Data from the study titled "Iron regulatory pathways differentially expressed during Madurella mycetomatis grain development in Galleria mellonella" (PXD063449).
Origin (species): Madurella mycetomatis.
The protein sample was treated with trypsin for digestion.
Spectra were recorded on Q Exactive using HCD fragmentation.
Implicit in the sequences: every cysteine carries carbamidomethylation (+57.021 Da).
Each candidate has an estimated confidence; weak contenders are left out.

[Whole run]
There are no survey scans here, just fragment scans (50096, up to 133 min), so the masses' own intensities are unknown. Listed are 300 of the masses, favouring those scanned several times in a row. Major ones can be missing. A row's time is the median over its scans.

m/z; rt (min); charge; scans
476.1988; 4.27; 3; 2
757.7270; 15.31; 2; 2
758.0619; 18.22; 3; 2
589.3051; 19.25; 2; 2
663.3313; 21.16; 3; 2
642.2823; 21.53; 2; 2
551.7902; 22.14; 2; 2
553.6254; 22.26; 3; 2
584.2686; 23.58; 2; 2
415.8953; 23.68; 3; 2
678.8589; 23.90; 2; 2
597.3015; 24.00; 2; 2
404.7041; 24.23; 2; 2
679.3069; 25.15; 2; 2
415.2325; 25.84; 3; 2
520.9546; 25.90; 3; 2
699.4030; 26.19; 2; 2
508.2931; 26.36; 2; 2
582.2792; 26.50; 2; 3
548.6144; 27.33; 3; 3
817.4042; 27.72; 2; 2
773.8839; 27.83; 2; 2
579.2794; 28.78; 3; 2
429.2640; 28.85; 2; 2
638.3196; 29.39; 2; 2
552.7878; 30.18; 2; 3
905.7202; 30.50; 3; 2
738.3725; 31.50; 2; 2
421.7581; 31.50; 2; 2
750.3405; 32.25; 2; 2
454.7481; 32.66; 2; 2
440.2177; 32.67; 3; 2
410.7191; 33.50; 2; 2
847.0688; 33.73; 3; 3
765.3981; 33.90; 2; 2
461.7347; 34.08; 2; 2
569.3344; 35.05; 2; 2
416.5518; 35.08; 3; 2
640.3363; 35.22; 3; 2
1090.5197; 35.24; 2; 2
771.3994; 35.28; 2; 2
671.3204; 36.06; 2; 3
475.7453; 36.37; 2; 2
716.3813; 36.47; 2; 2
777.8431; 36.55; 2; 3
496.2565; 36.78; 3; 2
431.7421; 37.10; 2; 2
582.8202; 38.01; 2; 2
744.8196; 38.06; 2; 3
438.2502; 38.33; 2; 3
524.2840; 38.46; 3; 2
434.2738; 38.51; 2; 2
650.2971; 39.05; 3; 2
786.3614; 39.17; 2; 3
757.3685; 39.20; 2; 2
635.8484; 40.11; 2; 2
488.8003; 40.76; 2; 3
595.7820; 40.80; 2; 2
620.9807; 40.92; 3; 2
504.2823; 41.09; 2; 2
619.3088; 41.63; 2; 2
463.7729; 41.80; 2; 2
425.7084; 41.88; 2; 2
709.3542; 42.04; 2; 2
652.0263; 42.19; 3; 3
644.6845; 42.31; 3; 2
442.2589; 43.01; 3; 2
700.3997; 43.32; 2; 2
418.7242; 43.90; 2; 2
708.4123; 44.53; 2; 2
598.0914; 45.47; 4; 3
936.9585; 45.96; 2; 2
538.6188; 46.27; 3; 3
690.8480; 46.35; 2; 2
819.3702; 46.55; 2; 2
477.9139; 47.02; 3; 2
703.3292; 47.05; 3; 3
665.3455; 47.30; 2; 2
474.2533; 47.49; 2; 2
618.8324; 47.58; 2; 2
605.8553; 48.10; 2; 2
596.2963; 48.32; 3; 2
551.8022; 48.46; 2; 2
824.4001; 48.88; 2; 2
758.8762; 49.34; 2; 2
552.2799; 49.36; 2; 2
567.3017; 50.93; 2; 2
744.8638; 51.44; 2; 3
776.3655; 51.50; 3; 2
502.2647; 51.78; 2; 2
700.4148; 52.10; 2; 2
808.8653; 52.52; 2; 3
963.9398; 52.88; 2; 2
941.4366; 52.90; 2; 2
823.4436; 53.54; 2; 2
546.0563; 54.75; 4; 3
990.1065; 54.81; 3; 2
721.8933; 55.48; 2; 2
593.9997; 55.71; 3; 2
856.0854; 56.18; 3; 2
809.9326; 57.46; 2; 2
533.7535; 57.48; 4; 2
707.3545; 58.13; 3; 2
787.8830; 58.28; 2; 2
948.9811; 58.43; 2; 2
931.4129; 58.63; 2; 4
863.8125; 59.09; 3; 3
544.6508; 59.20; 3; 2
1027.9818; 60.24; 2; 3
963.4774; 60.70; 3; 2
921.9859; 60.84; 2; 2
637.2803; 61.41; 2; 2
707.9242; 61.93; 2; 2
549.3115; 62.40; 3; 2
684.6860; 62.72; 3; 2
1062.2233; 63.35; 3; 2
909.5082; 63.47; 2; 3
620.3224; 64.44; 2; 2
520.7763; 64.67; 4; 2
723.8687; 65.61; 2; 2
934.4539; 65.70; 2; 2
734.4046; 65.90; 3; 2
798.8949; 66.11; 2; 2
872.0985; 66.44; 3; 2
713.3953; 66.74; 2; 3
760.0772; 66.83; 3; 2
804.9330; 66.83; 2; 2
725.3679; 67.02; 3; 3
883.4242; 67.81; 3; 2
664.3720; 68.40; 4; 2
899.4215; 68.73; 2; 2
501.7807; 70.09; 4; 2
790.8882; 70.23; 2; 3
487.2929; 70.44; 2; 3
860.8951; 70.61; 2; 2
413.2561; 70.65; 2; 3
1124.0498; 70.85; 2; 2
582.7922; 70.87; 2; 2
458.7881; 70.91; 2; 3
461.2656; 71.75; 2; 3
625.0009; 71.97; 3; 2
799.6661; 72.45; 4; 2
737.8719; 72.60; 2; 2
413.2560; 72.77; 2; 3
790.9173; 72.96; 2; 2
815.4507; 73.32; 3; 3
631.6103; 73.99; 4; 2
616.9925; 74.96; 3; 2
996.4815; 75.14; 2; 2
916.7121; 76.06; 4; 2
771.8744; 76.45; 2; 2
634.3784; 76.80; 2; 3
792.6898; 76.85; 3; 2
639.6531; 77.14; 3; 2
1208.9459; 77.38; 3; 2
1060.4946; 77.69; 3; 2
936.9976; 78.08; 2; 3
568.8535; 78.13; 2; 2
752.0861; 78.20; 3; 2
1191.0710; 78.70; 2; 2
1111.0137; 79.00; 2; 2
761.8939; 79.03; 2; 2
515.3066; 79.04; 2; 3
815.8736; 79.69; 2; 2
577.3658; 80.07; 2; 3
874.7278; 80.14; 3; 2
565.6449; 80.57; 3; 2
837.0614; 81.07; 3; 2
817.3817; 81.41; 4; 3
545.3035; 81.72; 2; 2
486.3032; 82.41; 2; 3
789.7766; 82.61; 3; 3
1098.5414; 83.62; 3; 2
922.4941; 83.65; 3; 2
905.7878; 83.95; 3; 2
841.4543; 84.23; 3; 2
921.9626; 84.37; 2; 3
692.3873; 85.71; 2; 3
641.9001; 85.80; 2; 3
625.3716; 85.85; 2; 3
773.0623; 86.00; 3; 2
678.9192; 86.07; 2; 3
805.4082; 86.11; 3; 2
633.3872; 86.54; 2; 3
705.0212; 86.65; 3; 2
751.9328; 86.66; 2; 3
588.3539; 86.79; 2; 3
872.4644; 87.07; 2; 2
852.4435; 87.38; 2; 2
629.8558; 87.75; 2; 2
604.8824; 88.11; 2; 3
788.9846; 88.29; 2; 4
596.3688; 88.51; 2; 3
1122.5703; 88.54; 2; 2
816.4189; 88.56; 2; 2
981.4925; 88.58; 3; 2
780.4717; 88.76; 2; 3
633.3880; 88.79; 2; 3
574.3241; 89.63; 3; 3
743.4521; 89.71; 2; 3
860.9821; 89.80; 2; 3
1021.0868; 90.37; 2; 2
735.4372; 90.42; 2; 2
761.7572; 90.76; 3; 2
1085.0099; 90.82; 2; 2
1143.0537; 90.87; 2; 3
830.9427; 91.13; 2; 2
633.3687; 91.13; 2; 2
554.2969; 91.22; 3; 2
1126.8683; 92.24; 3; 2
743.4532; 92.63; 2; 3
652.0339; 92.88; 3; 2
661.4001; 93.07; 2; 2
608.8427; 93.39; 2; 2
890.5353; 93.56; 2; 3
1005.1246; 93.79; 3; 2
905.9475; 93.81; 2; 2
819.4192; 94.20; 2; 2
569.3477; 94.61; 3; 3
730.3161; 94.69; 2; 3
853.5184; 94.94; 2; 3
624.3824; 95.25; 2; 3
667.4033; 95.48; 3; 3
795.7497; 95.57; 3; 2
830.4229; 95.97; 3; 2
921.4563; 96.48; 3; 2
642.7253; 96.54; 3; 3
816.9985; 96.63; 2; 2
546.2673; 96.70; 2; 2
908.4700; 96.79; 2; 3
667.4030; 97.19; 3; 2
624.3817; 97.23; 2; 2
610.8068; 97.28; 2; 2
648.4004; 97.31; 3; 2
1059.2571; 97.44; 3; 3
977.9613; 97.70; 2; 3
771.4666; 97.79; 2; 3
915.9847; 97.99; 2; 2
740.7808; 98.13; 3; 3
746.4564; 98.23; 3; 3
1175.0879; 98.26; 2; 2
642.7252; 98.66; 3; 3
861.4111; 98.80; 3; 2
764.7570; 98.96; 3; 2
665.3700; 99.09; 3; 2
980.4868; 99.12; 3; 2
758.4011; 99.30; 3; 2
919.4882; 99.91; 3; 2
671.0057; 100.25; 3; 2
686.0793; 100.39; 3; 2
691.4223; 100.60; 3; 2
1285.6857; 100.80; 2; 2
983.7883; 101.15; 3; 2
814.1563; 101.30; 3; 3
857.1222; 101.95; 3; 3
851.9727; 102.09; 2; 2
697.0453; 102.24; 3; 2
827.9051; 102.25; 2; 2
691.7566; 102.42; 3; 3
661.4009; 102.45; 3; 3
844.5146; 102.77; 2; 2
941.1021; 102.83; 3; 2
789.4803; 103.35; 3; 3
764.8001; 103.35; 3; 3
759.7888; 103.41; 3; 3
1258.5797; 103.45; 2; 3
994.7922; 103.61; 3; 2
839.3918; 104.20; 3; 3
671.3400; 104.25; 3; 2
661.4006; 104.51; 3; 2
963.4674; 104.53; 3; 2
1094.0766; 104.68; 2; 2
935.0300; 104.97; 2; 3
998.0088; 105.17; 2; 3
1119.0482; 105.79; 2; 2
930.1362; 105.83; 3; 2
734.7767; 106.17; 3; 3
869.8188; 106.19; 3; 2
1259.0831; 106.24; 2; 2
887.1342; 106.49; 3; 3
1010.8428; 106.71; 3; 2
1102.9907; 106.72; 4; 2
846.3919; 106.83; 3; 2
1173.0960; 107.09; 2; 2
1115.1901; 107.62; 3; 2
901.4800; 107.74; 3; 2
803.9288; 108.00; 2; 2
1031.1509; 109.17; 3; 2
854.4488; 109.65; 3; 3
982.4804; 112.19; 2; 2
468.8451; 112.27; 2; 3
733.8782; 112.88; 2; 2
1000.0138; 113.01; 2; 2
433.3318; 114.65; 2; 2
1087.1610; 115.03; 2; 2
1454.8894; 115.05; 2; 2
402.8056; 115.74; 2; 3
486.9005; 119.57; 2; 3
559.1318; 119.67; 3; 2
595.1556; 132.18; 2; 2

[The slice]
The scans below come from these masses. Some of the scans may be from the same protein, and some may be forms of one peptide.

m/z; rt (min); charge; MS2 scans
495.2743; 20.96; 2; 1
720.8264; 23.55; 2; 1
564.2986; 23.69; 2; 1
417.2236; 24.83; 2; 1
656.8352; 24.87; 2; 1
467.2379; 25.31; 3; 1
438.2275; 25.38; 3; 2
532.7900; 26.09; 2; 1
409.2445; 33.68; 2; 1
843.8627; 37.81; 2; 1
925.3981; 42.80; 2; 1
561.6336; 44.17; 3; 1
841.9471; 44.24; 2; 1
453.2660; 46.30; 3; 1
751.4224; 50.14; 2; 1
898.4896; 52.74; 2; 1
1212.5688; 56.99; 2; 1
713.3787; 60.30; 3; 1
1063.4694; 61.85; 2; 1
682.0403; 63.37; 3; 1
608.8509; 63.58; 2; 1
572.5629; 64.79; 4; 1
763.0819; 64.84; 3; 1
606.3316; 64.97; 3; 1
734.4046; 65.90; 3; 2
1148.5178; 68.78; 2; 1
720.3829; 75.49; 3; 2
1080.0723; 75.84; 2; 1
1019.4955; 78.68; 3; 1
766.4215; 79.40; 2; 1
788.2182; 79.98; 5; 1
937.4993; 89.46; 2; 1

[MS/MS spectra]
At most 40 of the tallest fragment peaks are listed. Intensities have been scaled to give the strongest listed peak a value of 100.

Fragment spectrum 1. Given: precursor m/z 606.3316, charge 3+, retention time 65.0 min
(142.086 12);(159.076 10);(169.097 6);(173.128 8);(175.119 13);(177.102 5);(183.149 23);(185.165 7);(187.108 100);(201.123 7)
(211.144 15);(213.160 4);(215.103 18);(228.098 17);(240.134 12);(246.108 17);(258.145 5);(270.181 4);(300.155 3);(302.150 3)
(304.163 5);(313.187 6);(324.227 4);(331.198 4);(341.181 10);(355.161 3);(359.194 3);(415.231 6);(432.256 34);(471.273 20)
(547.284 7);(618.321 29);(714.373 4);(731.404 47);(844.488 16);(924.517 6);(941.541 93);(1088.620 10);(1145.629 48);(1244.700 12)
Identified fragments: 175.119 is y1; 304.163 is y2; 432.256 is y3; 547.284 is y4; 618.321 is y5; 731.404 is y6; 844.488 is y7; 941.541 is y8; 471.273 is y8^2; 1145.629 is y10; 1244.700 is y11; 215.103 is b2; 415.231 is y3-17; 714.373 is y6-17; 924.517 is y8-17; 355.161 is b4-18; 187.108 is a2; 159.076 is internal-TG; 173.128 is internal-VT-28; 183.149 is internal-PI-28; 185.165 is internal-LV-28; 201.123 is internal-VT; 211.144 is internal-PI; 213.160 is internal-LV; 228.098 is internal-TGS-18; 240.134 is internal-KE-18; 246.108 is internal-TGS; 258.145 is internal-KE; 270.181 is internal-LVG; 300.155 is internal-IAD; 302.150 is internal-GFP; 324.227 is internal-PII; 359.194 is internal-TGSL
First choice: DVTGSLVGFPIIADKER, probability 99%
Source protein: Mitochondrial peroxiredoxin PRX1 (MMYC01_202536, A0A175W8P5)

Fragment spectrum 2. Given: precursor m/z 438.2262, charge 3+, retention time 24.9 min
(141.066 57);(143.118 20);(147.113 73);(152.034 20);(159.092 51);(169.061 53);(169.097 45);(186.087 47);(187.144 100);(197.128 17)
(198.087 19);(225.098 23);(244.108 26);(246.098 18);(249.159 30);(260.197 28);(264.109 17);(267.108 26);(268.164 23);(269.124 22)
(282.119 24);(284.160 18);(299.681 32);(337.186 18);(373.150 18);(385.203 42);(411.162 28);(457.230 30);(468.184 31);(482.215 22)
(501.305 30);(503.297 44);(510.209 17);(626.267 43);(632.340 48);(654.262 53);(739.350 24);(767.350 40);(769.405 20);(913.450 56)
Identified fragments: 147.113 is y1; 260.197 is y2; 503.297 is y4; 632.340 is y5; 769.405 is y6; 385.203 is y6^2; 913.450 is y8; 457.230 is y8^2; 186.087 is b2; 169.061 is b2-17; 269.124 is b3-18; 264.109 is internal-GSH-18; 282.119 is internal-GSH; 373.150 is internal-EGW; 411.162 is internal-GSHE; 510.209 is internal-HEGW; 159.092 is immonium W
First choice: ANTLGSHEGWIK, probability 99%
Source protein: Mitochondrial peroxiredoxin PRX1 (MMYC01_202536, A0A175W8P5)

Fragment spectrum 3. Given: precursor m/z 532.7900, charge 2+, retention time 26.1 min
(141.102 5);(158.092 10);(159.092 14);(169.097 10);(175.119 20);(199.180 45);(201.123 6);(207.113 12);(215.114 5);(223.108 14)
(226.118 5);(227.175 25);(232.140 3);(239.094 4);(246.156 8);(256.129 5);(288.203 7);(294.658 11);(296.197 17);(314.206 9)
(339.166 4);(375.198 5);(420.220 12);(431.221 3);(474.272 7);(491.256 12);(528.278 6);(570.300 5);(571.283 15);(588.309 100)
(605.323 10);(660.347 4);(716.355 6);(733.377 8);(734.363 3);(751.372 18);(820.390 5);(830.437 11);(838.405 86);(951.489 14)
Identified fragments: 175.119 is y1; 232.140 is y2; 420.220 is y4; 491.256 is y5; 588.309 is y6; 294.658 is y6^2; 751.372 is y7; 838.405 is y8; 951.489 is y9; 227.175 is b2; 314.206 is b3; 158.092 is y1-17; 215.114 is y2-17; 570.300 is y6-18; 571.283 is y6-17; 820.390 is y8-18; 296.197 is b3-18; 199.180 is a2; 141.102 is internal-PA-28; 169.097 is internal-PA; 201.123 is internal-LS; 256.129 is internal-PAS
First choice: ILSYPASTGR, probability 99%
Source protein: Mitochondrial peroxiredoxin PRX1 (MMYC01_202536, A0A175W8P5)

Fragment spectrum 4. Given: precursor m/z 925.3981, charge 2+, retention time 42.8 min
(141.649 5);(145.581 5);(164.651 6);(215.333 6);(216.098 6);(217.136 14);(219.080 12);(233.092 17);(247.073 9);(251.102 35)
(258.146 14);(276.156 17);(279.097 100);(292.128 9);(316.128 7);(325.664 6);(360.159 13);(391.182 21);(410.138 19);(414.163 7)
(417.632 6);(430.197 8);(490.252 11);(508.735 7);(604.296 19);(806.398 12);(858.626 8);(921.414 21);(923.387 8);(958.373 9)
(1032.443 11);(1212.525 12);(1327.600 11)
Identified fragments: 276.156 is y2; 391.182 is y3; 490.252 is y4; 604.296 is y5; 806.398 is y7; 921.414 is y8; 1212.525 is y10; 279.097 is b2; 410.138 is b3; 258.146 is y2-18; 1032.443 is y9-17; 251.102 is a2; 216.098 is internal-TN; 219.080 is internal-DM-28; 247.073 is internal-DM; 292.128 is internal-YQ; 360.159 is internal-DMI; 430.197 is internal-TNVD
First choice: YDMIDYQDTTNVDEK, probability 90%
Source protein: Mitochondrial peroxiredoxin PRX1 (MMYC01_202536, A0A175W8P5)

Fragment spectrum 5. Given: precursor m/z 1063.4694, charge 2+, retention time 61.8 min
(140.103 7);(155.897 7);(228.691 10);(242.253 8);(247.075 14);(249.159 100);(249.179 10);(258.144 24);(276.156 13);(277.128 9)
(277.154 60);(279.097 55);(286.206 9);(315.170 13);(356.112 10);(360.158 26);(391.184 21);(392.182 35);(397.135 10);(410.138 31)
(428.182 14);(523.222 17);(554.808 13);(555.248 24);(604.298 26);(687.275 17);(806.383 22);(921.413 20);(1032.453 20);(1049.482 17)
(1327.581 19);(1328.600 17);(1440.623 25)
Against scan 4, this peptide measures about 276.14 Da heavier. Recurring here: that scan's y2, y3, y5, y7 and y8. Shifted by that mass: that scan's b2 to 555.248 (b4 here).
Identified fragments: 276.156 is y2; 391.184 is y3; 604.298 is y5; 806.383 is y7; 921.413 is y8; 1049.482 is y9; 1327.581 is y11; 1440.623 is y12; 277.154 is b2; 555.248 is b4; 258.144 is y2-18; 1032.453 is y9-17; 249.159 is a2; 247.075 is internal-DM; 279.097 is internal-YD; 315.170 is internal-TNV; 360.158 is internal-DMI; 392.182 is internal-LYD; 410.138 is internal-YDM; 523.222 is internal-LYDM
First choice: YLYDMIDYQDTTNVDEK, probability 99%
Source protein: Mitochondrial peroxiredoxin PRX1 (MMYC01_202536, A0A175W8P5)

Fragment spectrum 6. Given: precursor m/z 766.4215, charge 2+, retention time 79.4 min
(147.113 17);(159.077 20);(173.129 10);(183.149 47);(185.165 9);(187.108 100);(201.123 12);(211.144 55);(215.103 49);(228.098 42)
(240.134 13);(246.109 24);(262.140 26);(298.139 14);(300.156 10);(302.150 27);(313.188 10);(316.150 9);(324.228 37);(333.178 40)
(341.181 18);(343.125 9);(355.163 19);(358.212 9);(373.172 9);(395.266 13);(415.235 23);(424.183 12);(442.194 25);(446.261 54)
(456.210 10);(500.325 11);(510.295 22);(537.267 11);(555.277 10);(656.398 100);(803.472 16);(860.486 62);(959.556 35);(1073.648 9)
Compared with scan 1, the neutral mass is about 285.14 Da lighter. Shared peaks include scan 1's b2. Shifted by that mass: that scan's y3 to 147.113 (y1 here), y4 to 262.140 (y2 here), y5 to 333.178 (y3 here), y6 to 446.261 (y4 here), y8 to 656.398 (y6 here).
Identified fragments: 147.113 is y1; 262.140 is y2; 333.178 is y3; 446.261 is y4; 656.398 is y6; 803.472 is y7; 860.486 is y8; 959.556 is y9; 215.103 is b2; 316.150 is b3; 373.172 is b4; 298.139 is b3-18; 355.163 is b4-18; 442.194 is b5-18; 555.277 is b6-18; 187.108 is a2; 159.077 is internal-TG; 173.129 is internal-VT-28; 183.149 is internal-PI-28; 201.123 is internal-VT; 211.144 is internal-PI; 228.098 is internal-TGS-18; 246.109 is internal-TGS; 300.156 is internal-IAD; 302.150 is internal-GFP; 324.228 is internal-PII; 358.212 is internal-FPI; 395.266 is internal-PIIA; 415.235 is internal-GFPI; 510.295 is internal-PIIAD
First choice: DVTGSLVGFPIIADK, probability 99%
Source protein: Mitochondrial peroxiredoxin PRX1 (MMYC01_202536, A0A175W8P5)

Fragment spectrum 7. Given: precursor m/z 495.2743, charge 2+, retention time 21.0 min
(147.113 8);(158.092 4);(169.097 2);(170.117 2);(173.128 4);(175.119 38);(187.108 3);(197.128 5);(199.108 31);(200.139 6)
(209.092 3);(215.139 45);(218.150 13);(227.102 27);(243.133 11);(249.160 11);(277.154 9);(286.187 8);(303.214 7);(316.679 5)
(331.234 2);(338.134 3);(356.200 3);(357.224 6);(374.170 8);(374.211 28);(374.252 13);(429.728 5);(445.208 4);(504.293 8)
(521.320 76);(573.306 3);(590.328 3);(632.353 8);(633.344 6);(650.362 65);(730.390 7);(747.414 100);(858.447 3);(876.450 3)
Identified fragments: 175.119 is y1; 303.214 is y2; 374.252 is y3; 521.320 is y4; 650.362 is y5; 747.414 is y6; 374.211 is y6^2; 876.450 is y7; 243.133 is b2; 158.092 is y1-17; 286.187 is y2-17; 357.224 is y3-17; 504.293 is y4-17; 632.353 is y5-18; 316.679 is y5-18^2; 730.390 is y6-17; 858.447 is y7-18; 429.728 is y7-18^2; 215.139 is a2; 199.108 is internal-EP-28; 200.139 is internal-AK; 209.092 is internal-EP-18; 227.102 is internal-EP; 374.170 is internal-PEF; 445.208 is internal-PEFA; 573.306 is internal-PEFAK
First choice: LEPEFAKR, probability 99%
Source protein: Mitochondrial peroxiredoxin PRX1 (MMYC01_202536, A0A175W8P5)

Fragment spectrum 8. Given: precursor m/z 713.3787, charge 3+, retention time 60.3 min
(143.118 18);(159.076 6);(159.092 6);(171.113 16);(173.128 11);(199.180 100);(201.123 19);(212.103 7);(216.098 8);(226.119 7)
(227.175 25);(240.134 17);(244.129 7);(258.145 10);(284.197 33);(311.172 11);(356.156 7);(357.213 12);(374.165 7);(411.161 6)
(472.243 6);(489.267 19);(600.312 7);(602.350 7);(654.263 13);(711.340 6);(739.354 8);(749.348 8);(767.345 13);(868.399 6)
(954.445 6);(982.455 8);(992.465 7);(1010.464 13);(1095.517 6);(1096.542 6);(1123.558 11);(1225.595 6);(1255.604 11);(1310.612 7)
Identified fragments: 489.267 is y4; 602.350 is y5; 1255.604 is y11; 227.175 is b2; 284.197 is b3; 472.243 is y4-17; 199.180 is a2; 143.118 is internal-IG-28; 159.076 is internal-SA; 171.113 is internal-IG; 173.128 is internal-LS-28; 201.123 is internal-LS; 216.098 is internal-NT; 240.134 is internal-GLS-18; 244.129 is internal-KD; 258.145 is internal-GLS; 357.213 is internal-IKD; 374.165 is internal-SANT; 411.161 is internal-GSHE; 159.092 is immonium W
First choice: LIGLSANTLGSHEGWIKDIN, probability 90%
Source protein: Mitochondrial peroxiredoxin PRX1 (MMYC01_202536, A0A175W8P5)

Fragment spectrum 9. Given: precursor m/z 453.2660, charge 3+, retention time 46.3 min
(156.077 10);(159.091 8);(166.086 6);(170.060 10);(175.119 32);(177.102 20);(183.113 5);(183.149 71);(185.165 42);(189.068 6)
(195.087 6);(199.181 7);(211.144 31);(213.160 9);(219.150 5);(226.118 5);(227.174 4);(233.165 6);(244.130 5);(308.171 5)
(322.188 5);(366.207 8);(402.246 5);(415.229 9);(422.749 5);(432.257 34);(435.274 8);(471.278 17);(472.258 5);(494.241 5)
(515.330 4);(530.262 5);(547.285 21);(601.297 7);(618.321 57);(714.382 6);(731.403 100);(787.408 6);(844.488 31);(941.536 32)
Against scan 1, this peptide measures about 459.20 Da lighter. Shared peaks include scan 1's y1, y3, y4, y5, y6, y7, y8 and y8^2.
Identified fragments: 175.119 is y1; 432.257 is y3; 547.285 is y4; 618.321 is y5; 731.403 is y6; 366.207 is y6^2; 844.488 is y7; 422.749 is y7^2; 941.536 is y8; 471.278 is y8^2; 213.160 is b2; 415.229 is y3-17; 530.262 is y4-17; 601.297 is y5-17; 714.382 is y6-17; 185.165 is a2; 183.149 is internal-PI-28; 199.181 is internal-II-28; 211.144 is internal-PI; 227.174 is internal-II; 244.130 is internal-DK
First choice: LVGFPIIADKER, probability 99%
Source protein: Mitochondrial peroxiredoxin PRX1 (MMYC01_202536, A0A175W8P5)

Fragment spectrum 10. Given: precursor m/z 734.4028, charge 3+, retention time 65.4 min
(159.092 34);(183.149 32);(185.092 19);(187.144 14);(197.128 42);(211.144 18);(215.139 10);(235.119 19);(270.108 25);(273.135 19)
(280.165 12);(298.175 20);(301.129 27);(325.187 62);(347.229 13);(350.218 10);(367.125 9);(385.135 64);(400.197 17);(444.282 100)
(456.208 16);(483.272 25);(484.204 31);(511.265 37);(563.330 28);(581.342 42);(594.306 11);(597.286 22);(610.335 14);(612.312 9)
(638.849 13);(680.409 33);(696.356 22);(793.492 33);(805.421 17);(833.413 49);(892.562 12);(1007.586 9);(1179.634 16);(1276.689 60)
Identified fragments: 347.229 is y3; 444.282 is y4; 581.342 is y5; 680.409 is y6; 793.492 is y7; 892.562 is y8; 1007.586 is y9; 1179.634 is y11; 1276.689 is y12; 638.849 is y12^2; 215.139 is b2; 563.330 is y5-18; 197.128 is b2-18; 298.175 is b3-18; 187.144 is a2; 183.149 is internal-PI-28; 185.092 is internal-PS; 211.144 is internal-PI; 235.119 is internal-HP; 270.108 is internal-PGD; 273.135 is internal-NW-28; 301.129 is internal-NW; 325.187 is internal-PIN; 350.218 is internal-IVH; 385.135 is internal-PGDD; 400.197 is internal-NWV; 484.204 is internal-PGDDV; 511.265 is internal-PINW; 597.286 is internal-PGDDVI; 610.335 is internal-PINWV; 159.092 is immonium W
First choice: ITTPINWVPGDDVIVHPSIK, probability 99%
Source protein: Mitochondrial peroxiredoxin PRX1 (MMYC01_202536, A0A175W8P5)

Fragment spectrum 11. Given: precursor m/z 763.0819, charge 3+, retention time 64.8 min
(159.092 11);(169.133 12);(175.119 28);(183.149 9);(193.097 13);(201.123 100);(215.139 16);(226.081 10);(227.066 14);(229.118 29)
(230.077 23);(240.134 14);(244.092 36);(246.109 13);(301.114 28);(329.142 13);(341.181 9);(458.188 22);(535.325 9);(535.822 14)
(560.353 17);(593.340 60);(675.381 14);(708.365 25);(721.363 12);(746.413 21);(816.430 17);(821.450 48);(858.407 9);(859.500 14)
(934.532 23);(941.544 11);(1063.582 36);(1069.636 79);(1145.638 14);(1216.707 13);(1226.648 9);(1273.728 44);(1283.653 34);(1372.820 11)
Identified fragments: 560.353 is y4; 675.381 is y5; 746.413 is y6; 859.500 is y7; 1069.636 is y9; 535.325 is y9^2; 1216.707 is y10; 1273.728 is y11; 229.118 is b2; 458.188 is b4; 201.123 is a2; 246.109 is internal-TGS
First choice: DINDVTGSLVGFPIIADKERK, probability 99%
Source protein: Mitochondrial peroxiredoxin PRX1 (MMYC01_202536, A0A175W8P5)
Likely co-fragmented peptide: DQGYEILDGVYVR (2+, m/z 763.88): 175.119 is y1; 244.092 is b2; 301.114 is b3; 593.340 is y5; 708.365 is y6; 821.450 is y7; 934.532 is y8; 1063.582 is y9; 1226.648 is y10

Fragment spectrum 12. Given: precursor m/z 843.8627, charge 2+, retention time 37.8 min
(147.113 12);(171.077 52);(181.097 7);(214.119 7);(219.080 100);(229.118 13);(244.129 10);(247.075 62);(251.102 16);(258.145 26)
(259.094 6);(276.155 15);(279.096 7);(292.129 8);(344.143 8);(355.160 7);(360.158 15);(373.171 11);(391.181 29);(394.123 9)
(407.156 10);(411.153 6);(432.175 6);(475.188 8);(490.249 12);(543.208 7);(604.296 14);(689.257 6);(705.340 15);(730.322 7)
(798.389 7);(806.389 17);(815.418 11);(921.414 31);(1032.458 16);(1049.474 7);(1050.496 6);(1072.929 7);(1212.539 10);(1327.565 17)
Against scan 4, the neutral mass is about 163.07 Da lighter. Shared peaks include that scan's y2, y3, y4, y5, y7, y8 and y10. Shifted by that mass: scan 4's b3 to 247.075 (b2 here).
Identified fragments: 147.113 is y1; 276.155 is y2; 391.181 is y3; 490.249 is y4; 604.296 is y5; 705.340 is y6; 806.389 is y7; 921.414 is y8; 1049.474 is y9; 1212.539 is y10; 1327.565 is y11; 247.075 is b2; 360.158 is b3; 475.188 is b4; 258.145 is y2-18; 373.171 is y3-18; 219.080 is a2; 214.119 is internal-NV; 229.118 is internal-ID; 251.102 is internal-DY-28; 279.096 is internal-DY; 292.129 is internal-YQ; 344.143 is internal-VDE; 407.156 is internal-DYQ; 432.175 is internal-DTTN
First choice: DMIDYQDTTNVDEK, probability 99%
Source protein: Mitochondrial peroxiredoxin PRX1 (MMYC01_202536, A0A175W8P5)

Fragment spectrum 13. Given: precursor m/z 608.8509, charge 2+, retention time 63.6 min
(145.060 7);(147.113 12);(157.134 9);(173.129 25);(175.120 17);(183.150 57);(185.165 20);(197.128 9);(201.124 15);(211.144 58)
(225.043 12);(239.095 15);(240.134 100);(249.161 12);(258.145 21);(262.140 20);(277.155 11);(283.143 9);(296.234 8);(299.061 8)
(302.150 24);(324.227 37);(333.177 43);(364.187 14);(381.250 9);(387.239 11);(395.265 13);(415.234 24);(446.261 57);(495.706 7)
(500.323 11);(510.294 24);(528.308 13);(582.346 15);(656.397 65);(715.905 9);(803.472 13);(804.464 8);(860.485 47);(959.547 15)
Against scan 6, the neutral mass is about 315.14 Da lighter. Recurring here: that scan's y1, y2, y3, y4, y6, y7, y8 and y9.
Identified fragments: 147.113 is y1; 262.140 is y2; 333.177 is y3; 446.261 is y4; 656.397 is y6; 803.472 is y7; 860.485 is y8; 959.547 is y9; 145.060 is b2; 258.145 is b3; 528.308 is y10-17^2; 240.134 is b3-18; 173.129 is internal-SL-28; 183.150 is internal-PI-28; 201.124 is internal-SL; 211.144 is internal-PI; 302.150 is internal-GFP; 324.227 is internal-PII; 395.265 is internal-PIIA; 415.234 is internal-GFPI; 510.294 is internal-PIIAD
First choice: GSLVGFPIIADK, probability 99%
Source protein: Mitochondrial peroxiredoxin PRX1 (MMYC01_202536, A0A175W8P5)

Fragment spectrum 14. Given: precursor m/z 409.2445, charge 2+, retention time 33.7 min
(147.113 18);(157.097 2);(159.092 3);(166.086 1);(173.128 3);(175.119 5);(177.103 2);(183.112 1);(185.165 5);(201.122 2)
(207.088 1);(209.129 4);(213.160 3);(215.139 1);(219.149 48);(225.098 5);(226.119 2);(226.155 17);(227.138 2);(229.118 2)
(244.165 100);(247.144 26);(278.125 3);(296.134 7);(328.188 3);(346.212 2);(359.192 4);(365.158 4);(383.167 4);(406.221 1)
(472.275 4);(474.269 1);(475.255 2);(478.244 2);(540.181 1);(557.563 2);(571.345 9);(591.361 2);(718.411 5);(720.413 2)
Identified fragments: 147.113 is y1; 244.165 is y2; 359.192 is y3; 472.275 is y4; 571.345 is y5; 718.411 is y6; 247.144 is b2; 346.212 is b3; 226.155 is y2-18; 227.138 is y2-17; 219.149 is a2; 185.165 is internal-VI-28; 201.122 is internal-ID-28; 213.160 is internal-VI; 229.118 is internal-ID; 328.188 is internal-VID; 475.255 is internal-FVID
First choice: VFVIDPK, probability 99%
Source protein: Mitochondrial peroxiredoxin PRX1 (MMYC01_202536, A0A175W8P5)

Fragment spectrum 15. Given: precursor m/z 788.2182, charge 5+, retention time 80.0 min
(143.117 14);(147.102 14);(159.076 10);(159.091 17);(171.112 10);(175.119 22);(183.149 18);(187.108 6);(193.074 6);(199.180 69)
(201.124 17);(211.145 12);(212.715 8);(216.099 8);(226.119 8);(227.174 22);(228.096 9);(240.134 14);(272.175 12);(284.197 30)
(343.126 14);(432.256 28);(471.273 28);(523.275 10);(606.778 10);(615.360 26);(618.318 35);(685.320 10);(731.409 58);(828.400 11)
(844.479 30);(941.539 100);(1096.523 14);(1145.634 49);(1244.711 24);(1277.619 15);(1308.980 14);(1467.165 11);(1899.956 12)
Identified fragments: 175.119 is y1; 432.256 is y3; 618.318 is y5; 731.409 is y6; 844.479 is y7; 471.273 is y8^2; 1145.634 is y10; 1244.711 is y11; 227.174 is b2; 284.197 is b3; 941.539 is b10; 1277.619 is b13-17; 199.180 is a2; 143.117 is internal-IG-28; 159.076 is internal-SA; 171.112 is internal-IG; 183.149 is internal-PI-28; 201.124 is internal-LS; 211.145 is internal-PI; 159.091 is immonium W
First choice: LIGLSAN[Deamidated]TLGSHEGWIKDINDVTGSLVGFPIIADKER, probability 45%; alternatively LIGLSANTLGSHEGWIKDIN[Deamidated]DVTGSLVGFPIIADKER, probability 40%; alternatively anything else, probability 15%
Source protein: Mitochondrial peroxiredoxin PRX1 (MMYC01_202536, A0A175W8P5)

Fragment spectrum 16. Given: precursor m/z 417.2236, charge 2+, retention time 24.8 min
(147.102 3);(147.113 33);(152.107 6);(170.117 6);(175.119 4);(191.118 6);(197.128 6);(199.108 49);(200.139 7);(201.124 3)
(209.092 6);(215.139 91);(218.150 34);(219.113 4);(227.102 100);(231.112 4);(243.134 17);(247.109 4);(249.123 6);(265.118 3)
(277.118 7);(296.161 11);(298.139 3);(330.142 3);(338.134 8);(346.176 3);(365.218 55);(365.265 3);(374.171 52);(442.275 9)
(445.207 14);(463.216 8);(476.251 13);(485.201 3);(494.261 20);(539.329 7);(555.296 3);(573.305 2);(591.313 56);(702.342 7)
Compared with scan 7, the neutral mass is about 156.10 Da lighter. Recurring here: scan 7's b2. Shifted by that mass: scan 7's y2 to 147.113 (y1 here), y3 to 218.150 (y2 here), y4 to 365.218 (y3 here), y5 to 494.261 (y4 here), y6 to 591.313 (y5 here).
Identified fragments: 147.113 is y1; 218.150 is y2; 365.218 is y3; 494.261 is y4; 591.313 is y5; 296.161 is y5^2; 243.134 is b2; 200.139 is y2-18; 201.124 is y2-17; 476.251 is y4-18; 573.305 is y5-18; 702.342 is y6-18; 215.139 is a2; 191.118 is internal-FA-28; 199.108 is internal-EP-28; 209.092 is internal-EP-18; 219.113 is internal-FA; 227.102 is internal-EP; 249.123 is internal-EF-28; 277.118 is internal-EF; 374.171 is internal-PEF; 445.207 is internal-PEFA
First choice: LEPEFAK, probability 99%
Source protein: Mitochondrial peroxiredoxin PRX1 (MMYC01_202536, A0A175W8P5)

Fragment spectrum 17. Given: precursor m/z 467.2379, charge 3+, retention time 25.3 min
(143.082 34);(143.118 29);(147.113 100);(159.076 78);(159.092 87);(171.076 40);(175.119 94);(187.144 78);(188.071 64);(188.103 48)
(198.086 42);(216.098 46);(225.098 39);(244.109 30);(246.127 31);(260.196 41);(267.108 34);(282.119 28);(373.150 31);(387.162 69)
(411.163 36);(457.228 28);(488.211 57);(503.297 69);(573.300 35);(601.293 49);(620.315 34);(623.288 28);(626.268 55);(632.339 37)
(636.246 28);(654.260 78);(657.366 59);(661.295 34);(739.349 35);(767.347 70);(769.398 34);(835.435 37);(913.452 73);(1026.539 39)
Compared with scan 2, the neutral mass is about 87.04 Da heavier. Recurring here: that scan's y1, y2, y4, y5, y6, y8 and y8^2.
Identified fragments: 147.113 is y1; 260.196 is y2; 503.297 is y4; 632.339 is y5; 769.398 is y6; 913.452 is y8; 457.228 is y8^2; 1026.539 is y9; 159.076 is b2; 282.119 is internal-GSH; 373.150 is internal-EGW; 411.163 is internal-GSHE; 159.092 is immonium W
First choice: SANTLGSHEGWIK, probability 99%
Source protein: Mitochondrial peroxiredoxin PRX1 (MMYC01_202536, A0A175W8P5)

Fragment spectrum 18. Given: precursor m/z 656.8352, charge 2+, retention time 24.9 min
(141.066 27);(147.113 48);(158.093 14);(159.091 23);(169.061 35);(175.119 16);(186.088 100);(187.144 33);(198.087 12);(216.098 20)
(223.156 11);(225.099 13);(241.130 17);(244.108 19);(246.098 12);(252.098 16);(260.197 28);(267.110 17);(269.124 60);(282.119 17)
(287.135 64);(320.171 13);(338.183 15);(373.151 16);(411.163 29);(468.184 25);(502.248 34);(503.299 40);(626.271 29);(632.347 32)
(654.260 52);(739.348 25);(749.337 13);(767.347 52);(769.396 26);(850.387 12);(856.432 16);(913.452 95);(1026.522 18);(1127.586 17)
The same neutral mass as scan 2, at another charge and at about the same time. Recurring here: scan 2's b2, y1, y2, y4, y5, y6 and y8.
Identified fragments: 147.113 is y1; 260.197 is y2; 503.299 is y4; 632.347 is y5; 769.396 is y6; 856.432 is y7; 913.452 is y8; 1127.586 is y10; 186.088 is b2; 287.135 is b3; 169.061 is b2-17; 269.124 is b3-18; 158.093 is a2; 198.087 is internal-NT-18; 216.098 is internal-NT; 225.099 is internal-SH; 244.108 is internal-GW; 267.110 is internal-HE; 282.119 is internal-GSH; 373.151 is internal-EGW; 411.163 is internal-GSHE; 159.091 is immonium W
First choice: ANTLGSHEGWIK, probability 99%
Source protein: Mitochondrial peroxiredoxin PRX1 (MMYC01_202536, A0A175W8P5)

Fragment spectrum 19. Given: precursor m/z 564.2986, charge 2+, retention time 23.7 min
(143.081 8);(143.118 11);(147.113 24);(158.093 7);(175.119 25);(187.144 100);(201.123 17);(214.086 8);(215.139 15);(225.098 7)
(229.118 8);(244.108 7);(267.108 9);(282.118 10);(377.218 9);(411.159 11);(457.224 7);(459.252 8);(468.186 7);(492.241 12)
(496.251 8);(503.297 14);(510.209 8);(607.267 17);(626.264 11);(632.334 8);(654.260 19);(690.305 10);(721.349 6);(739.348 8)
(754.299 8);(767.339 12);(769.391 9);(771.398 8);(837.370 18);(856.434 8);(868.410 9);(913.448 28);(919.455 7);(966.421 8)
Compared with scan 18, the neutral mass is about 185.07 Da lighter. Recurring here: that scan's y1, y4, y5, y6, y7 and y8.
Identified fragments: 147.113 is y1; 503.297 is y4; 632.334 is y5; 769.391 is y6; 856.434 is y7; 913.448 is y8; 457.224 is y8^2; 215.139 is b2; 496.251 is b5; 868.410 is b8; 187.144 is a2; 225.098 is internal-SH; 244.108 is internal-GW; 267.108 is internal-HE; 282.118 is internal-GSH; 411.159 is internal-GSHE; 510.209 is internal-HEGW
First choice: TLGSHEGWIK, probability 90%
Source protein: Mitochondrial peroxiredoxin PRX1 (MMYC01_202536, A0A175W8P5)

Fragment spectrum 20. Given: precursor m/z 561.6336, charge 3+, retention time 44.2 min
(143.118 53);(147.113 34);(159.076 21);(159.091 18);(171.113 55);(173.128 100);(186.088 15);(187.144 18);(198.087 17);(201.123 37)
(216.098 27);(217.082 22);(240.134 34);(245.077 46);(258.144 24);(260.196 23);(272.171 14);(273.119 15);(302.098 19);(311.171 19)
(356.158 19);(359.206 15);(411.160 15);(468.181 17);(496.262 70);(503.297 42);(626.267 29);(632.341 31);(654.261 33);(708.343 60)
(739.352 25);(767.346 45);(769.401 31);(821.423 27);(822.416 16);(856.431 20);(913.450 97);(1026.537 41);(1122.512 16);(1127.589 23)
Compared with scan 17, the neutral mass is about 283.19 Da heavier. Shared peaks include scan 17's y1, y2, y4, y5, y6, y8 and y9.
Identified fragments: 147.113 is y1; 260.196 is y2; 503.297 is y4; 632.341 is y5; 769.401 is y6; 856.431 is y7; 913.450 is y8; 1026.537 is y9; 1127.589 is y10; 171.113 is b2; 143.118 is a2; 240.134 is internal-GLS-18; 258.144 is internal-GLS; 273.119 is internal-SAN; 411.160 is internal-GSHE; 159.091 is immonium W
First choice: IGLSANTLGSHEGWIK, probability 98%
Source protein: Mitochondrial peroxiredoxin PRX1 (MMYC01_202536, A0A175W8P5)

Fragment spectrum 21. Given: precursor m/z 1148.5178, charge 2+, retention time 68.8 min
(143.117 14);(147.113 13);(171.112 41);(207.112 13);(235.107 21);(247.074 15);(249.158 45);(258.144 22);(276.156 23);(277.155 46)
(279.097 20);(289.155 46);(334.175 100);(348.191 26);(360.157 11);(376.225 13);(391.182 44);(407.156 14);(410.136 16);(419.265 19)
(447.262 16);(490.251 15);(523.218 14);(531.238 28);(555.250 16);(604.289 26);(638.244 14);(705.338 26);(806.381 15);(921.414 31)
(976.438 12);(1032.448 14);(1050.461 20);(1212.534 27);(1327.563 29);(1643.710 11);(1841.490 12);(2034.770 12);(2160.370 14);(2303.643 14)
Relative to scan 5, this peptide measures about 170.10 Da heavier. Shared peaks include scan 5's y2, y3, y5, y7, y8 and y11. Shifted by that mass: that scan's b2 to 447.262 (b4 here).
Identified fragments: 147.113 is y1; 276.156 is y2; 391.182 is y3; 490.251 is y4; 604.289 is y5; 705.338 is y6; 806.381 is y7; 921.414 is y8; 1212.534 is y10; 1327.563 is y11; 171.112 is b2; 334.175 is b3; 447.262 is b4; 258.144 is y2-18; 1032.448 is y9-17; 143.117 is a2; 419.265 is a4; 207.112 is internal-AY-28; 235.107 is internal-AY; 247.074 is internal-DM; 249.158 is internal-YL-28; 277.155 is internal-YL; 279.097 is internal-YD; 348.191 is internal-AYL; 360.157 is internal-DMI; 407.156 is internal-DYQ; 410.136 is internal-YDM; 523.218 is internal-LYDM
First choice: VAYLYDMIDYQDTTNVDEK, probability 99%
Source protein: Mitochondrial peroxiredoxin PRX1 (MMYC01_202536, A0A175W8P5)

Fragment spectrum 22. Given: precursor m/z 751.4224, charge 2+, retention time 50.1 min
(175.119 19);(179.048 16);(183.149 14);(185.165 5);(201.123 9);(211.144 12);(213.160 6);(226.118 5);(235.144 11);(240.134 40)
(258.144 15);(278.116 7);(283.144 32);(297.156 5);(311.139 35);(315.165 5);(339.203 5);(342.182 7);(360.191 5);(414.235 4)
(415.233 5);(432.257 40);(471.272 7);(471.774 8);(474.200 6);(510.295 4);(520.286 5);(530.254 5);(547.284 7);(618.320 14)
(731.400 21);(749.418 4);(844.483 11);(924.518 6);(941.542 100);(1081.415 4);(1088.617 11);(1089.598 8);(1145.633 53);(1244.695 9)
Against scan 9, this peptide measures about 144.05 Da heavier. Shared peaks include scan 9's y1, y3, y4, y5, y6, y7, y8 and y8^2.
Identified fragments: 175.119 is y1; 432.257 is y3; 547.284 is y4; 618.320 is y5; 731.400 is y6; 844.483 is y7; 941.542 is y8; 471.272 is y8^2; 1088.617 is y9; 1145.633 is y10; 1244.695 is y11; 258.144 is b3; 414.235 is b5; 415.233 is y3-17; 530.254 is y4-17; 924.518 is y8-17; 240.134 is b3-18; 339.203 is b4-18; 183.149 is internal-PI-28; 185.165 is internal-LV-28; 201.123 is internal-SL; 211.144 is internal-PI; 213.160 is internal-LV; 315.165 is internal-ADK; 510.295 is internal-PIIAD; 471.774 is y8^2 iso1
First choice: GSLVGFPIIADKER, probability 99%
Source protein: Mitochondrial peroxiredoxin PRX1 (MMYC01_202536, A0A175W8P5)

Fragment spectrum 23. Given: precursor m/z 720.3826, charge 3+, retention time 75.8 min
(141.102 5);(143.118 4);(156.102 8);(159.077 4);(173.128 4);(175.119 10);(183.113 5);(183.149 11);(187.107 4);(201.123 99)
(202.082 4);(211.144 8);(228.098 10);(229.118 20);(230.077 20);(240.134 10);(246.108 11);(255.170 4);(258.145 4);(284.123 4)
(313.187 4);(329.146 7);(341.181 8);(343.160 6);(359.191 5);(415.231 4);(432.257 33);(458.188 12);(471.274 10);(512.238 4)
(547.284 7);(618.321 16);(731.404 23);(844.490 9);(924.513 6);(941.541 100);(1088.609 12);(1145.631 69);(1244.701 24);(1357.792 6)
Relative to scan 11, the neutral mass is about 128.10 Da lighter. Recurring here: that scan's b2 and b4. Shifted by that mass: that scan's y4 to 432.257 (y3 here), y5 to 547.284 (y4 here), y6 to 618.321 (y5 here), y7 to 731.404 (y6 here), y9 to 941.541 (y8 here).
Identified fragments: 175.119 is y1; 432.257 is y3; 547.284 is y4; 618.321 is y5; 731.404 is y6; 844.490 is y7; 941.541 is y8; 471.274 is y8^2; 1088.609 is y9; 1145.631 is y10; 1244.701 is y11; 1357.792 is y12; 229.118 is b2; 343.160 is b3; 458.188 is b4; 415.231 is y3-17; 924.513 is y8-17; 201.123 is a2; 159.077 is internal-TG; 183.149 is internal-PI-28; 202.082 is internal-ND-28; 211.144 is internal-PI; 228.098 is internal-TGS-18; 230.077 is internal-ND; 240.134 is internal-KE-18; 246.108 is internal-TGS; 258.145 is internal-KE; 329.146 is internal-NDV; 359.191 is internal-TGSL
First choice: DINDVTGSLVGFPIIADKER, probability 99%
Source protein: Mitochondrial peroxiredoxin PRX1 (MMYC01_202536, A0A175W8P5)

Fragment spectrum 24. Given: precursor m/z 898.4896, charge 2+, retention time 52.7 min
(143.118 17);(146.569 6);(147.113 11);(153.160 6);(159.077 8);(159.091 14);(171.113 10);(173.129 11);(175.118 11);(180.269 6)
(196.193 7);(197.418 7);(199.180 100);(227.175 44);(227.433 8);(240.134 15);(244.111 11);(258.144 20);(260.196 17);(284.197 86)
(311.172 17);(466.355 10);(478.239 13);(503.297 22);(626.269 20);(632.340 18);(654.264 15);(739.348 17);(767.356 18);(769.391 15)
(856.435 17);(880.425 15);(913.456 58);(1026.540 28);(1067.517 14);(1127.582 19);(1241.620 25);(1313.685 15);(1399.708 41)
Compared with scan 20, this peptide measures about 113.09 Da heavier. Recurring here: scan 20's y2, y4, y5, y6, y7, y8, y9 and y10. Moved by the same mass: scan 20's b2 to 284.197 (b3 here).
Identified fragments: 147.113 is y1; 260.196 is y2; 503.297 is y4; 632.340 is y5; 769.391 is y6; 856.435 is y7; 913.456 is y8; 1026.540 is y9; 1127.582 is y10; 1241.620 is y11; 1399.708 is y13; 227.175 is b2; 284.197 is b3; 199.180 is a2; 143.118 is internal-IG-28; 159.077 is internal-SA; 171.113 is internal-IG; 240.134 is internal-GLS-18; 258.144 is internal-GLS; 159.091 is immonium W
First choice: LIGLSANTLGSHEGWIK, probability 99%
Source protein: Mitochondrial peroxiredoxin PRX1 (MMYC01_202536, A0A175W8P5)

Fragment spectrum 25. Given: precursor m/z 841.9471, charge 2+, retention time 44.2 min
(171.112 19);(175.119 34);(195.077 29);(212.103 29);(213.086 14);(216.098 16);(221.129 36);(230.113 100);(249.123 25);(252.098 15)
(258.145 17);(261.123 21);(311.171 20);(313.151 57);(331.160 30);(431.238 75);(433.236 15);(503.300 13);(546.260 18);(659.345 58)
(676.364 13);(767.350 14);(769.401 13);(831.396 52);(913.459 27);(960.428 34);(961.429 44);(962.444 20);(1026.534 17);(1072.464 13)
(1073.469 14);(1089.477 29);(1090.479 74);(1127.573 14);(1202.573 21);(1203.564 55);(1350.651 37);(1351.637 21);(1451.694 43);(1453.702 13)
The same neutral mass as scan 20, at another charge and at about the same time. Shared peaks include that scan's b2, y4, y6, y8, y9 and y10.
Identified fragments: 503.300 is y4; 769.401 is y6; 913.459 is y8; 1026.534 is y9; 1127.573 is y10; 171.112 is b2
First choice: IGLSANTLGSHEGWIK, probability 85%; alternatively anything else, probability 15%
Source protein: Mitochondrial peroxiredoxin PRX1 (MMYC01_202536, A0A175W8P5)

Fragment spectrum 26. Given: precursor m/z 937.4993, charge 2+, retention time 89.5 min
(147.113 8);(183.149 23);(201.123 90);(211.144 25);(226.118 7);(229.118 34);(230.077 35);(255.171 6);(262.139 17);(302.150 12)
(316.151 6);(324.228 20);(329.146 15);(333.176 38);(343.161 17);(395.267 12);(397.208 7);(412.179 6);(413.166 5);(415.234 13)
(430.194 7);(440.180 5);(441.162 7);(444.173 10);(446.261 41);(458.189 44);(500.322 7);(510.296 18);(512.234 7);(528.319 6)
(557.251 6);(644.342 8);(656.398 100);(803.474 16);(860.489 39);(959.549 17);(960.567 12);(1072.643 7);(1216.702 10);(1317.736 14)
Compared with scan 23, the neutral mass is about 285.14 Da lighter. The peaks in common include that scan's b2, b3 and b4. Shifted by that mass: scan 23's y3 to 147.113 (y1 here), y4 to 262.139 (y2 here), y5 to 333.176 (y3 here), y6 to 446.261 (y4 here), y8 to 656.398 (y6 here).
Identified fragments: 147.113 is y1; 262.139 is y2; 333.176 is y3; 446.261 is y4; 656.398 is y6; 803.474 is y7; 860.489 is y8; 959.549 is y9; 1072.643 is y10; 1216.702 is y12; 1317.736 is y13; 229.118 is b2; 343.161 is b3; 458.189 is b4; 557.251 is b5; 316.151 is y3-17; 440.180 is b4-18; 441.162 is b4-17; 201.123 is a2; 430.194 is a4; 183.149 is internal-PI-28; 211.144 is internal-PI; 230.077 is internal-ND; 302.150 is internal-GFP; 324.228 is internal-PII; 329.146 is internal-NDV; 395.267 is internal-PIIA; 415.234 is internal-GFPI; 510.296 is internal-PIIAD
First choice: DINDVTGSLVGFPIIADK, probability 99%
Source protein: Mitochondrial peroxiredoxin PRX1 (MMYC01_202536, A0A175W8P5)

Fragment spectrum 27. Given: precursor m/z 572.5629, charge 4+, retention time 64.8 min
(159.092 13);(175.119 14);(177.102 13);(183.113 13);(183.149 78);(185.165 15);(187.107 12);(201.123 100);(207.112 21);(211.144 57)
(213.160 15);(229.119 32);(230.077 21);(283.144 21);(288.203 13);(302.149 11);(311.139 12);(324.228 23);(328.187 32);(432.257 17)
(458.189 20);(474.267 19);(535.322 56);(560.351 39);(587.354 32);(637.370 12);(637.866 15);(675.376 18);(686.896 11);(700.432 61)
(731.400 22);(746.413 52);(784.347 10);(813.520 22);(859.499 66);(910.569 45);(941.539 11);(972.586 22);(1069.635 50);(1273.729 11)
Same neutral mass as scan 11, in a different charge state and at about the same time. Shared peaks include that scan's b4, y4, y5, y6, y7, y9, y9^2 and y11.
Identified fragments: 432.257 is y3; 560.351 is y4; 675.376 is y5; 746.413 is y6; 859.499 is y7; 972.586 is y8; 1069.635 is y9; 535.322 is y9^2; 1273.729 is y11; 637.370 is y11^2; 686.896 is y12^2; 229.119 is b2; 458.189 is b4; 784.347 is b8-18; 201.123 is a2; 183.149 is internal-PI-28; 185.165 is internal-LV-28; 211.144 is internal-PI; 213.160 is internal-LV; 230.077 is internal-ND; 302.149 is internal-GFP; 324.228 is internal-PII; 637.866 is y11^2 iso1
First choice: DINDVTGSLVGFPIIADKERK, probability 99%
Source protein: Mitochondrial peroxiredoxin PRX1 (MMYC01_202536, A0A175W8P5)

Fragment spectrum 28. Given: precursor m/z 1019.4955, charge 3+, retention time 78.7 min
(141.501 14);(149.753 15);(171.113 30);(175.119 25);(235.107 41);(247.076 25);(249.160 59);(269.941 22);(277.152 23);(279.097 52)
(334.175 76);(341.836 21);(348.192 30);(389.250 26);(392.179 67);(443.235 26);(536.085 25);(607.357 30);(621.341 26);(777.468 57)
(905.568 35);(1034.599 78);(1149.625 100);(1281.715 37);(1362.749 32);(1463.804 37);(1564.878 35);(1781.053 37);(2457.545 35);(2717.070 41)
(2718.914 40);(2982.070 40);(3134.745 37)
Identified fragments: 175.119 is y1; 389.250 is y3; 607.357 is y5; 777.468 is y7; 1034.599 is y9; 1149.625 is y10; 1362.749 is y12; 171.113 is b2; 334.175 is b3; 235.107 is internal-AY; 247.076 is internal-DM; 249.160 is internal-YL-28; 277.152 is internal-YL; 279.097 is internal-YD; 348.192 is internal-AYL; 392.179 is internal-LYD
First choice: VAYLYDMIDYQDTTNVDEKGIAFTIR at M+2, probability 75%; alternatively VAYLYDMIDYQ[Deamidated]DTTNVDEKGIAFTIR at M+1, probability 10%
The extra dalton could be deamidation or an isotope peak.
Source protein: Mitochondrial peroxiredoxin PRX1 (MMYC01_202536, A0A175W8P5)

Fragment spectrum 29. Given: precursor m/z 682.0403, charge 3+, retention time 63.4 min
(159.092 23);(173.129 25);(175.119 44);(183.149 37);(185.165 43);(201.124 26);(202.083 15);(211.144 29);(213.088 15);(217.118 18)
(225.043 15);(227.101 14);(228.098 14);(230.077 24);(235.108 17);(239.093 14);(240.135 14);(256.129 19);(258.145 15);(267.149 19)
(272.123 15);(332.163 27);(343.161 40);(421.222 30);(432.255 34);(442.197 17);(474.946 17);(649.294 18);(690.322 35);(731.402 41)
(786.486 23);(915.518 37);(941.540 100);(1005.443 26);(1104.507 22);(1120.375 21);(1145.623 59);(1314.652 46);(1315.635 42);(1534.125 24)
Relative to scan 23, this peptide measures about 115.03 Da lighter. Recurring here: scan 23's y1, y3, y6, y8 and y10. Shifted by that mass: that scan's b4 to 343.161 (b3 here).
Identified fragments: 175.119 is y1; 432.255 is y3; 731.402 is y6; 941.540 is y8; 1145.623 is y10; 343.161 is b3; 240.135 is internal-VTG-18; 258.145 is internal-VTG
First choice: INDVTGSLVGFPIIADKER, probability 90%
Source protein: Mitochondrial peroxiredoxin PRX1 (MMYC01_202536, A0A175W8P5)

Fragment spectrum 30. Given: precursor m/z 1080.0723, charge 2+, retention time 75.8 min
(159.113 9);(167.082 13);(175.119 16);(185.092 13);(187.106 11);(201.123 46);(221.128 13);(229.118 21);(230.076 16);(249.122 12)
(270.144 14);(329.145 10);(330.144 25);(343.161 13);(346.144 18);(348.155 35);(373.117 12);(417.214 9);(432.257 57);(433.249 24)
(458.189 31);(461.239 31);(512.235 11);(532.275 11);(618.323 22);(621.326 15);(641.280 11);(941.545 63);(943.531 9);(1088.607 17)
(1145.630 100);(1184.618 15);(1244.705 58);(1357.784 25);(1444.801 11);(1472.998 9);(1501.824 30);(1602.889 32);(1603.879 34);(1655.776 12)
Same neutral mass as scan 23, at another charge and at about the same time. Recurring here: scan 23's y1, y3, y5, y8, y9, y10, y11 and y12.
Identified fragments: 175.119 is y1; 432.257 is y3; 618.323 is y5; 941.545 is y8; 1088.607 is y9; 1145.630 is y10; 1244.705 is y11; 1357.784 is y12; 1444.801 is y13; 1501.824 is y14; 1602.889 is y15; 229.118 is b2; 343.161 is b3; 458.189 is b4; 641.280 is b6-17; 201.123 is a2; 230.076 is internal-ND; 329.145 is internal-NDV; 1603.879 is y15 iso1
First choice: DINDVTGSLVGFPIIADKER, probability 99%
Source protein: Mitochondrial peroxiredoxin PRX1 (MMYC01_202536, A0A175W8P5)

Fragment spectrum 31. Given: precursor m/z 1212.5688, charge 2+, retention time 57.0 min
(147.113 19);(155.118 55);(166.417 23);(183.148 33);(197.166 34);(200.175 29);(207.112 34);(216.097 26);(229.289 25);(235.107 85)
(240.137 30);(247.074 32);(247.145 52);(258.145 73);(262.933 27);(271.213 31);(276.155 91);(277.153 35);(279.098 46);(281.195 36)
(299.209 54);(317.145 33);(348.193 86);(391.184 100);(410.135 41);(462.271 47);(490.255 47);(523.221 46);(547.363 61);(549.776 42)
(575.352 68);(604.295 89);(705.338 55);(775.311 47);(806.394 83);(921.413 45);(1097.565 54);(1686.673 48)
Relative to scan 21, the neutral mass is about 128.10 Da heavier. Recurring here: that scan's y1, y2, y3, y4, y5, y6, y7 and y8. Moved by the same mass: that scan's b2 to 299.209 (b3 here), b3 to 462.271 (b4 here), b4 to 575.352 (b5 here).
Identified fragments: 147.113 is y1; 276.155 is y2; 391.184 is y3; 490.255 is y4; 604.295 is y5; 705.338 is y6; 806.394 is y7; 921.413 is y8; 299.209 is b3; 462.271 is b4; 575.352 is b5; 1097.565 is b9; 258.145 is y2-18; 281.195 is b3-18; 200.175 is a2; 271.213 is a3; 547.363 is a5; 207.112 is internal-AY-28; 216.097 is internal-TN; 235.107 is internal-AY; 247.074 is internal-DM; 277.153 is internal-YL; 279.098 is internal-YD; 317.145 is internal-TTN; 348.193 is internal-AYL; 523.221 is internal-LYDM
First choice: KVAYLYDMIDYQDTTNVDEK, probability 99%
Source protein: Mitochondrial peroxiredoxin PRX1 (MMYC01_202536, A0A175W8P5)

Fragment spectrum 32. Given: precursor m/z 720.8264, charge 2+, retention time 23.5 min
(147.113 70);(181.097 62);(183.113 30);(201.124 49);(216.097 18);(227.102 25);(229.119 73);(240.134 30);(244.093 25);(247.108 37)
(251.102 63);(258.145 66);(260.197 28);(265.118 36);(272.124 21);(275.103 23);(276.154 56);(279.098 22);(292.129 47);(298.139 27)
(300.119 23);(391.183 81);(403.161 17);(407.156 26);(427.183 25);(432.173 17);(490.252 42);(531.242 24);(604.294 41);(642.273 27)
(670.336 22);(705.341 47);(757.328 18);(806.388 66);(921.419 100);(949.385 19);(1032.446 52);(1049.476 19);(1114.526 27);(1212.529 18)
Relative to scan 12, the neutral mass is about 246.07 Da lighter. Recurring here: that scan's y3, y4, y5, y6, y7, y8, y9 and y10. Moved by the same mass: scan 12's b4 to 229.119 (b2 here).
Identified fragments: 147.113 is y1; 276.154 is y2; 391.183 is y3; 490.252 is y4; 604.294 is y5; 705.341 is y6; 806.388 is y7; 921.419 is y8; 1049.476 is y9; 1212.529 is y10; 229.119 is b2; 258.145 is y2-18; 201.124 is a2; 216.097 is internal-TN; 244.093 is internal-QD; 251.102 is internal-DY-28; 279.098 is internal-DY; 292.129 is internal-YQ; 407.156 is internal-DYQ; 432.173 is internal-DTTN
First choice: IDYQDTTNVDEK, probability 99%
Source protein: Mitochondrial peroxiredoxin PRX1 (MMYC01_202536, A0A175W8P5)

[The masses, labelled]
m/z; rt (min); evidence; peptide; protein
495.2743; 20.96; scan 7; LEPEFAKR; Mitochondrial peroxiredoxin PRX1 (A0A175W8P5)
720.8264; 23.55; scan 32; IDYQDTTNVDEK; Mitochondrial peroxiredoxin PRX1 (A0A175W8P5)
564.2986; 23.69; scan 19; TLGSHEGWIK; Mitochondrial peroxiredoxin PRX1 (A0A175W8P5)
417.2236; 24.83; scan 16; LEPEFAK; Mitochondrial peroxiredoxin PRX1 (A0A175W8P5)
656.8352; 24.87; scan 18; ANTLGSHEGWIK; Mitochondrial peroxiredoxin PRX1 (A0A175W8P5)
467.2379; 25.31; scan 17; SANTLGSHEGWIK; Mitochondrial peroxiredoxin PRX1 (A0A175W8P5)
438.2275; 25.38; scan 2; ANTLGSHEGWIK; Mitochondrial peroxiredoxin PRX1 (A0A175W8P5)
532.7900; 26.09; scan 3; ILSYPASTGR; Mitochondrial peroxiredoxin PRX1 (A0A175W8P5)
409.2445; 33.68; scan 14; VFVIDPK; Mitochondrial peroxiredoxin PRX1 (A0A175W8P5)
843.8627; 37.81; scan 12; DMIDYQDTTNVDEK; Mitochondrial peroxiredoxin PRX1 (A0A175W8P5)
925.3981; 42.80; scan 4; YDMIDYQDTTNVDEK; Mitochondrial peroxiredoxin PRX1 (A0A175W8P5)
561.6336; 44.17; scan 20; IGLSANTLGSHEGWIK; Mitochondrial peroxiredoxin PRX1 (A0A175W8P5)
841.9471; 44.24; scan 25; IGLSANTLGSHEGWIK; Mitochondrial peroxiredoxin PRX1 (A0A175W8P5)
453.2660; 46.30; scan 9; LVGFPIIADKER; Mitochondrial peroxiredoxin PRX1 (A0A175W8P5)
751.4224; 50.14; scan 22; GSLVGFPIIADKER; Mitochondrial peroxiredoxin PRX1 (A0A175W8P5)
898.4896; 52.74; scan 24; LIGLSANTLGSHEGWIK; Mitochondrial peroxiredoxin PRX1 (A0A175W8P5)
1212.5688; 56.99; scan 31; KVAYLYDMIDYQDTTNVDEK; Mitochondrial peroxiredoxin PRX1 (A0A175W8P5)
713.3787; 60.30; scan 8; LIGLSANTLGSHEGWIKDIN; Mitochondrial peroxiredoxin PRX1 (A0A175W8P5)
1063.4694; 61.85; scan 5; YLYDMIDYQDTTNVDEK; Mitochondrial peroxiredoxin PRX1 (A0A175W8P5)
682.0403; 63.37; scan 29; INDVTGSLVGFPIIADKER; Mitochondrial peroxiredoxin PRX1 (A0A175W8P5)
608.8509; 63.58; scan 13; GSLVGFPIIADK; Mitochondrial peroxiredoxin PRX1 (A0A175W8P5)
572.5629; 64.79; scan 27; DINDVTGSLVGFPIIADKERK; Mitochondrial peroxiredoxin PRX1 (A0A175W8P5)
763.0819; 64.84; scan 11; DINDVTGSLVGFPIIADKERK; Mitochondrial peroxiredoxin PRX1 (A0A175W8P5)
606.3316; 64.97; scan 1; DVTGSLVGFPIIADKER; Mitochondrial peroxiredoxin PRX1 (A0A175W8P5)
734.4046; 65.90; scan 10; ITTPINWVPGDDVIVHPSIK; Mitochondrial peroxiredoxin PRX1 (A0A175W8P5)
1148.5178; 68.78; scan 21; VAYLYDMIDYQDTTNVDEK; Mitochondrial peroxiredoxin PRX1 (A0A175W8P5)
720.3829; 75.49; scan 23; DINDVTGSLVGFPIIADKER; Mitochondrial peroxiredoxin PRX1 (A0A175W8P5)
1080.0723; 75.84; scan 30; DINDVTGSLVGFPIIADKER; Mitochondrial peroxiredoxin PRX1 (A0A175W8P5)
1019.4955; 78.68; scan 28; VAYLYDMIDYQDTTNVDEKGIAFTIR at M+2 (uncertain); Mitochondrial peroxiredoxin PRX1 (A0A175W8P5)
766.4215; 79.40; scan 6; DVTGSLVGFPIIADK; Mitochondrial peroxiredoxin PRX1 (A0A175W8P5)
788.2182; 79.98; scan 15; LIGLSAN[Deamidated]TLGSHEGWIKDINDVTGSLVGFPIIADKER (uncertain); Mitochondrial peroxiredoxin PRX1 (A0A175W8P5)
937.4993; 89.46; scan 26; DINDVTGSLVGFPIIADK; Mitochondrial peroxiredoxin PRX1 (A0A175W8P5)

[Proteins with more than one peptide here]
- Scans 1, 2, 3, 4, 5, 6, 7, 8, 9, 10, 11, 12, 13, 14, 15, 16, 17, 18, 19, 20, 21, 22, 23, 24, 25, 26, 27, 28, 29, 30, 31 and 32: 28 peptides of Mitochondrial peroxiredoxin PRX1 (MMYC01_202536, A0A175W8P5). These scans cover residues 61-68, 72-135, 137-143, 149-158 and 178-197 of its 224 residues.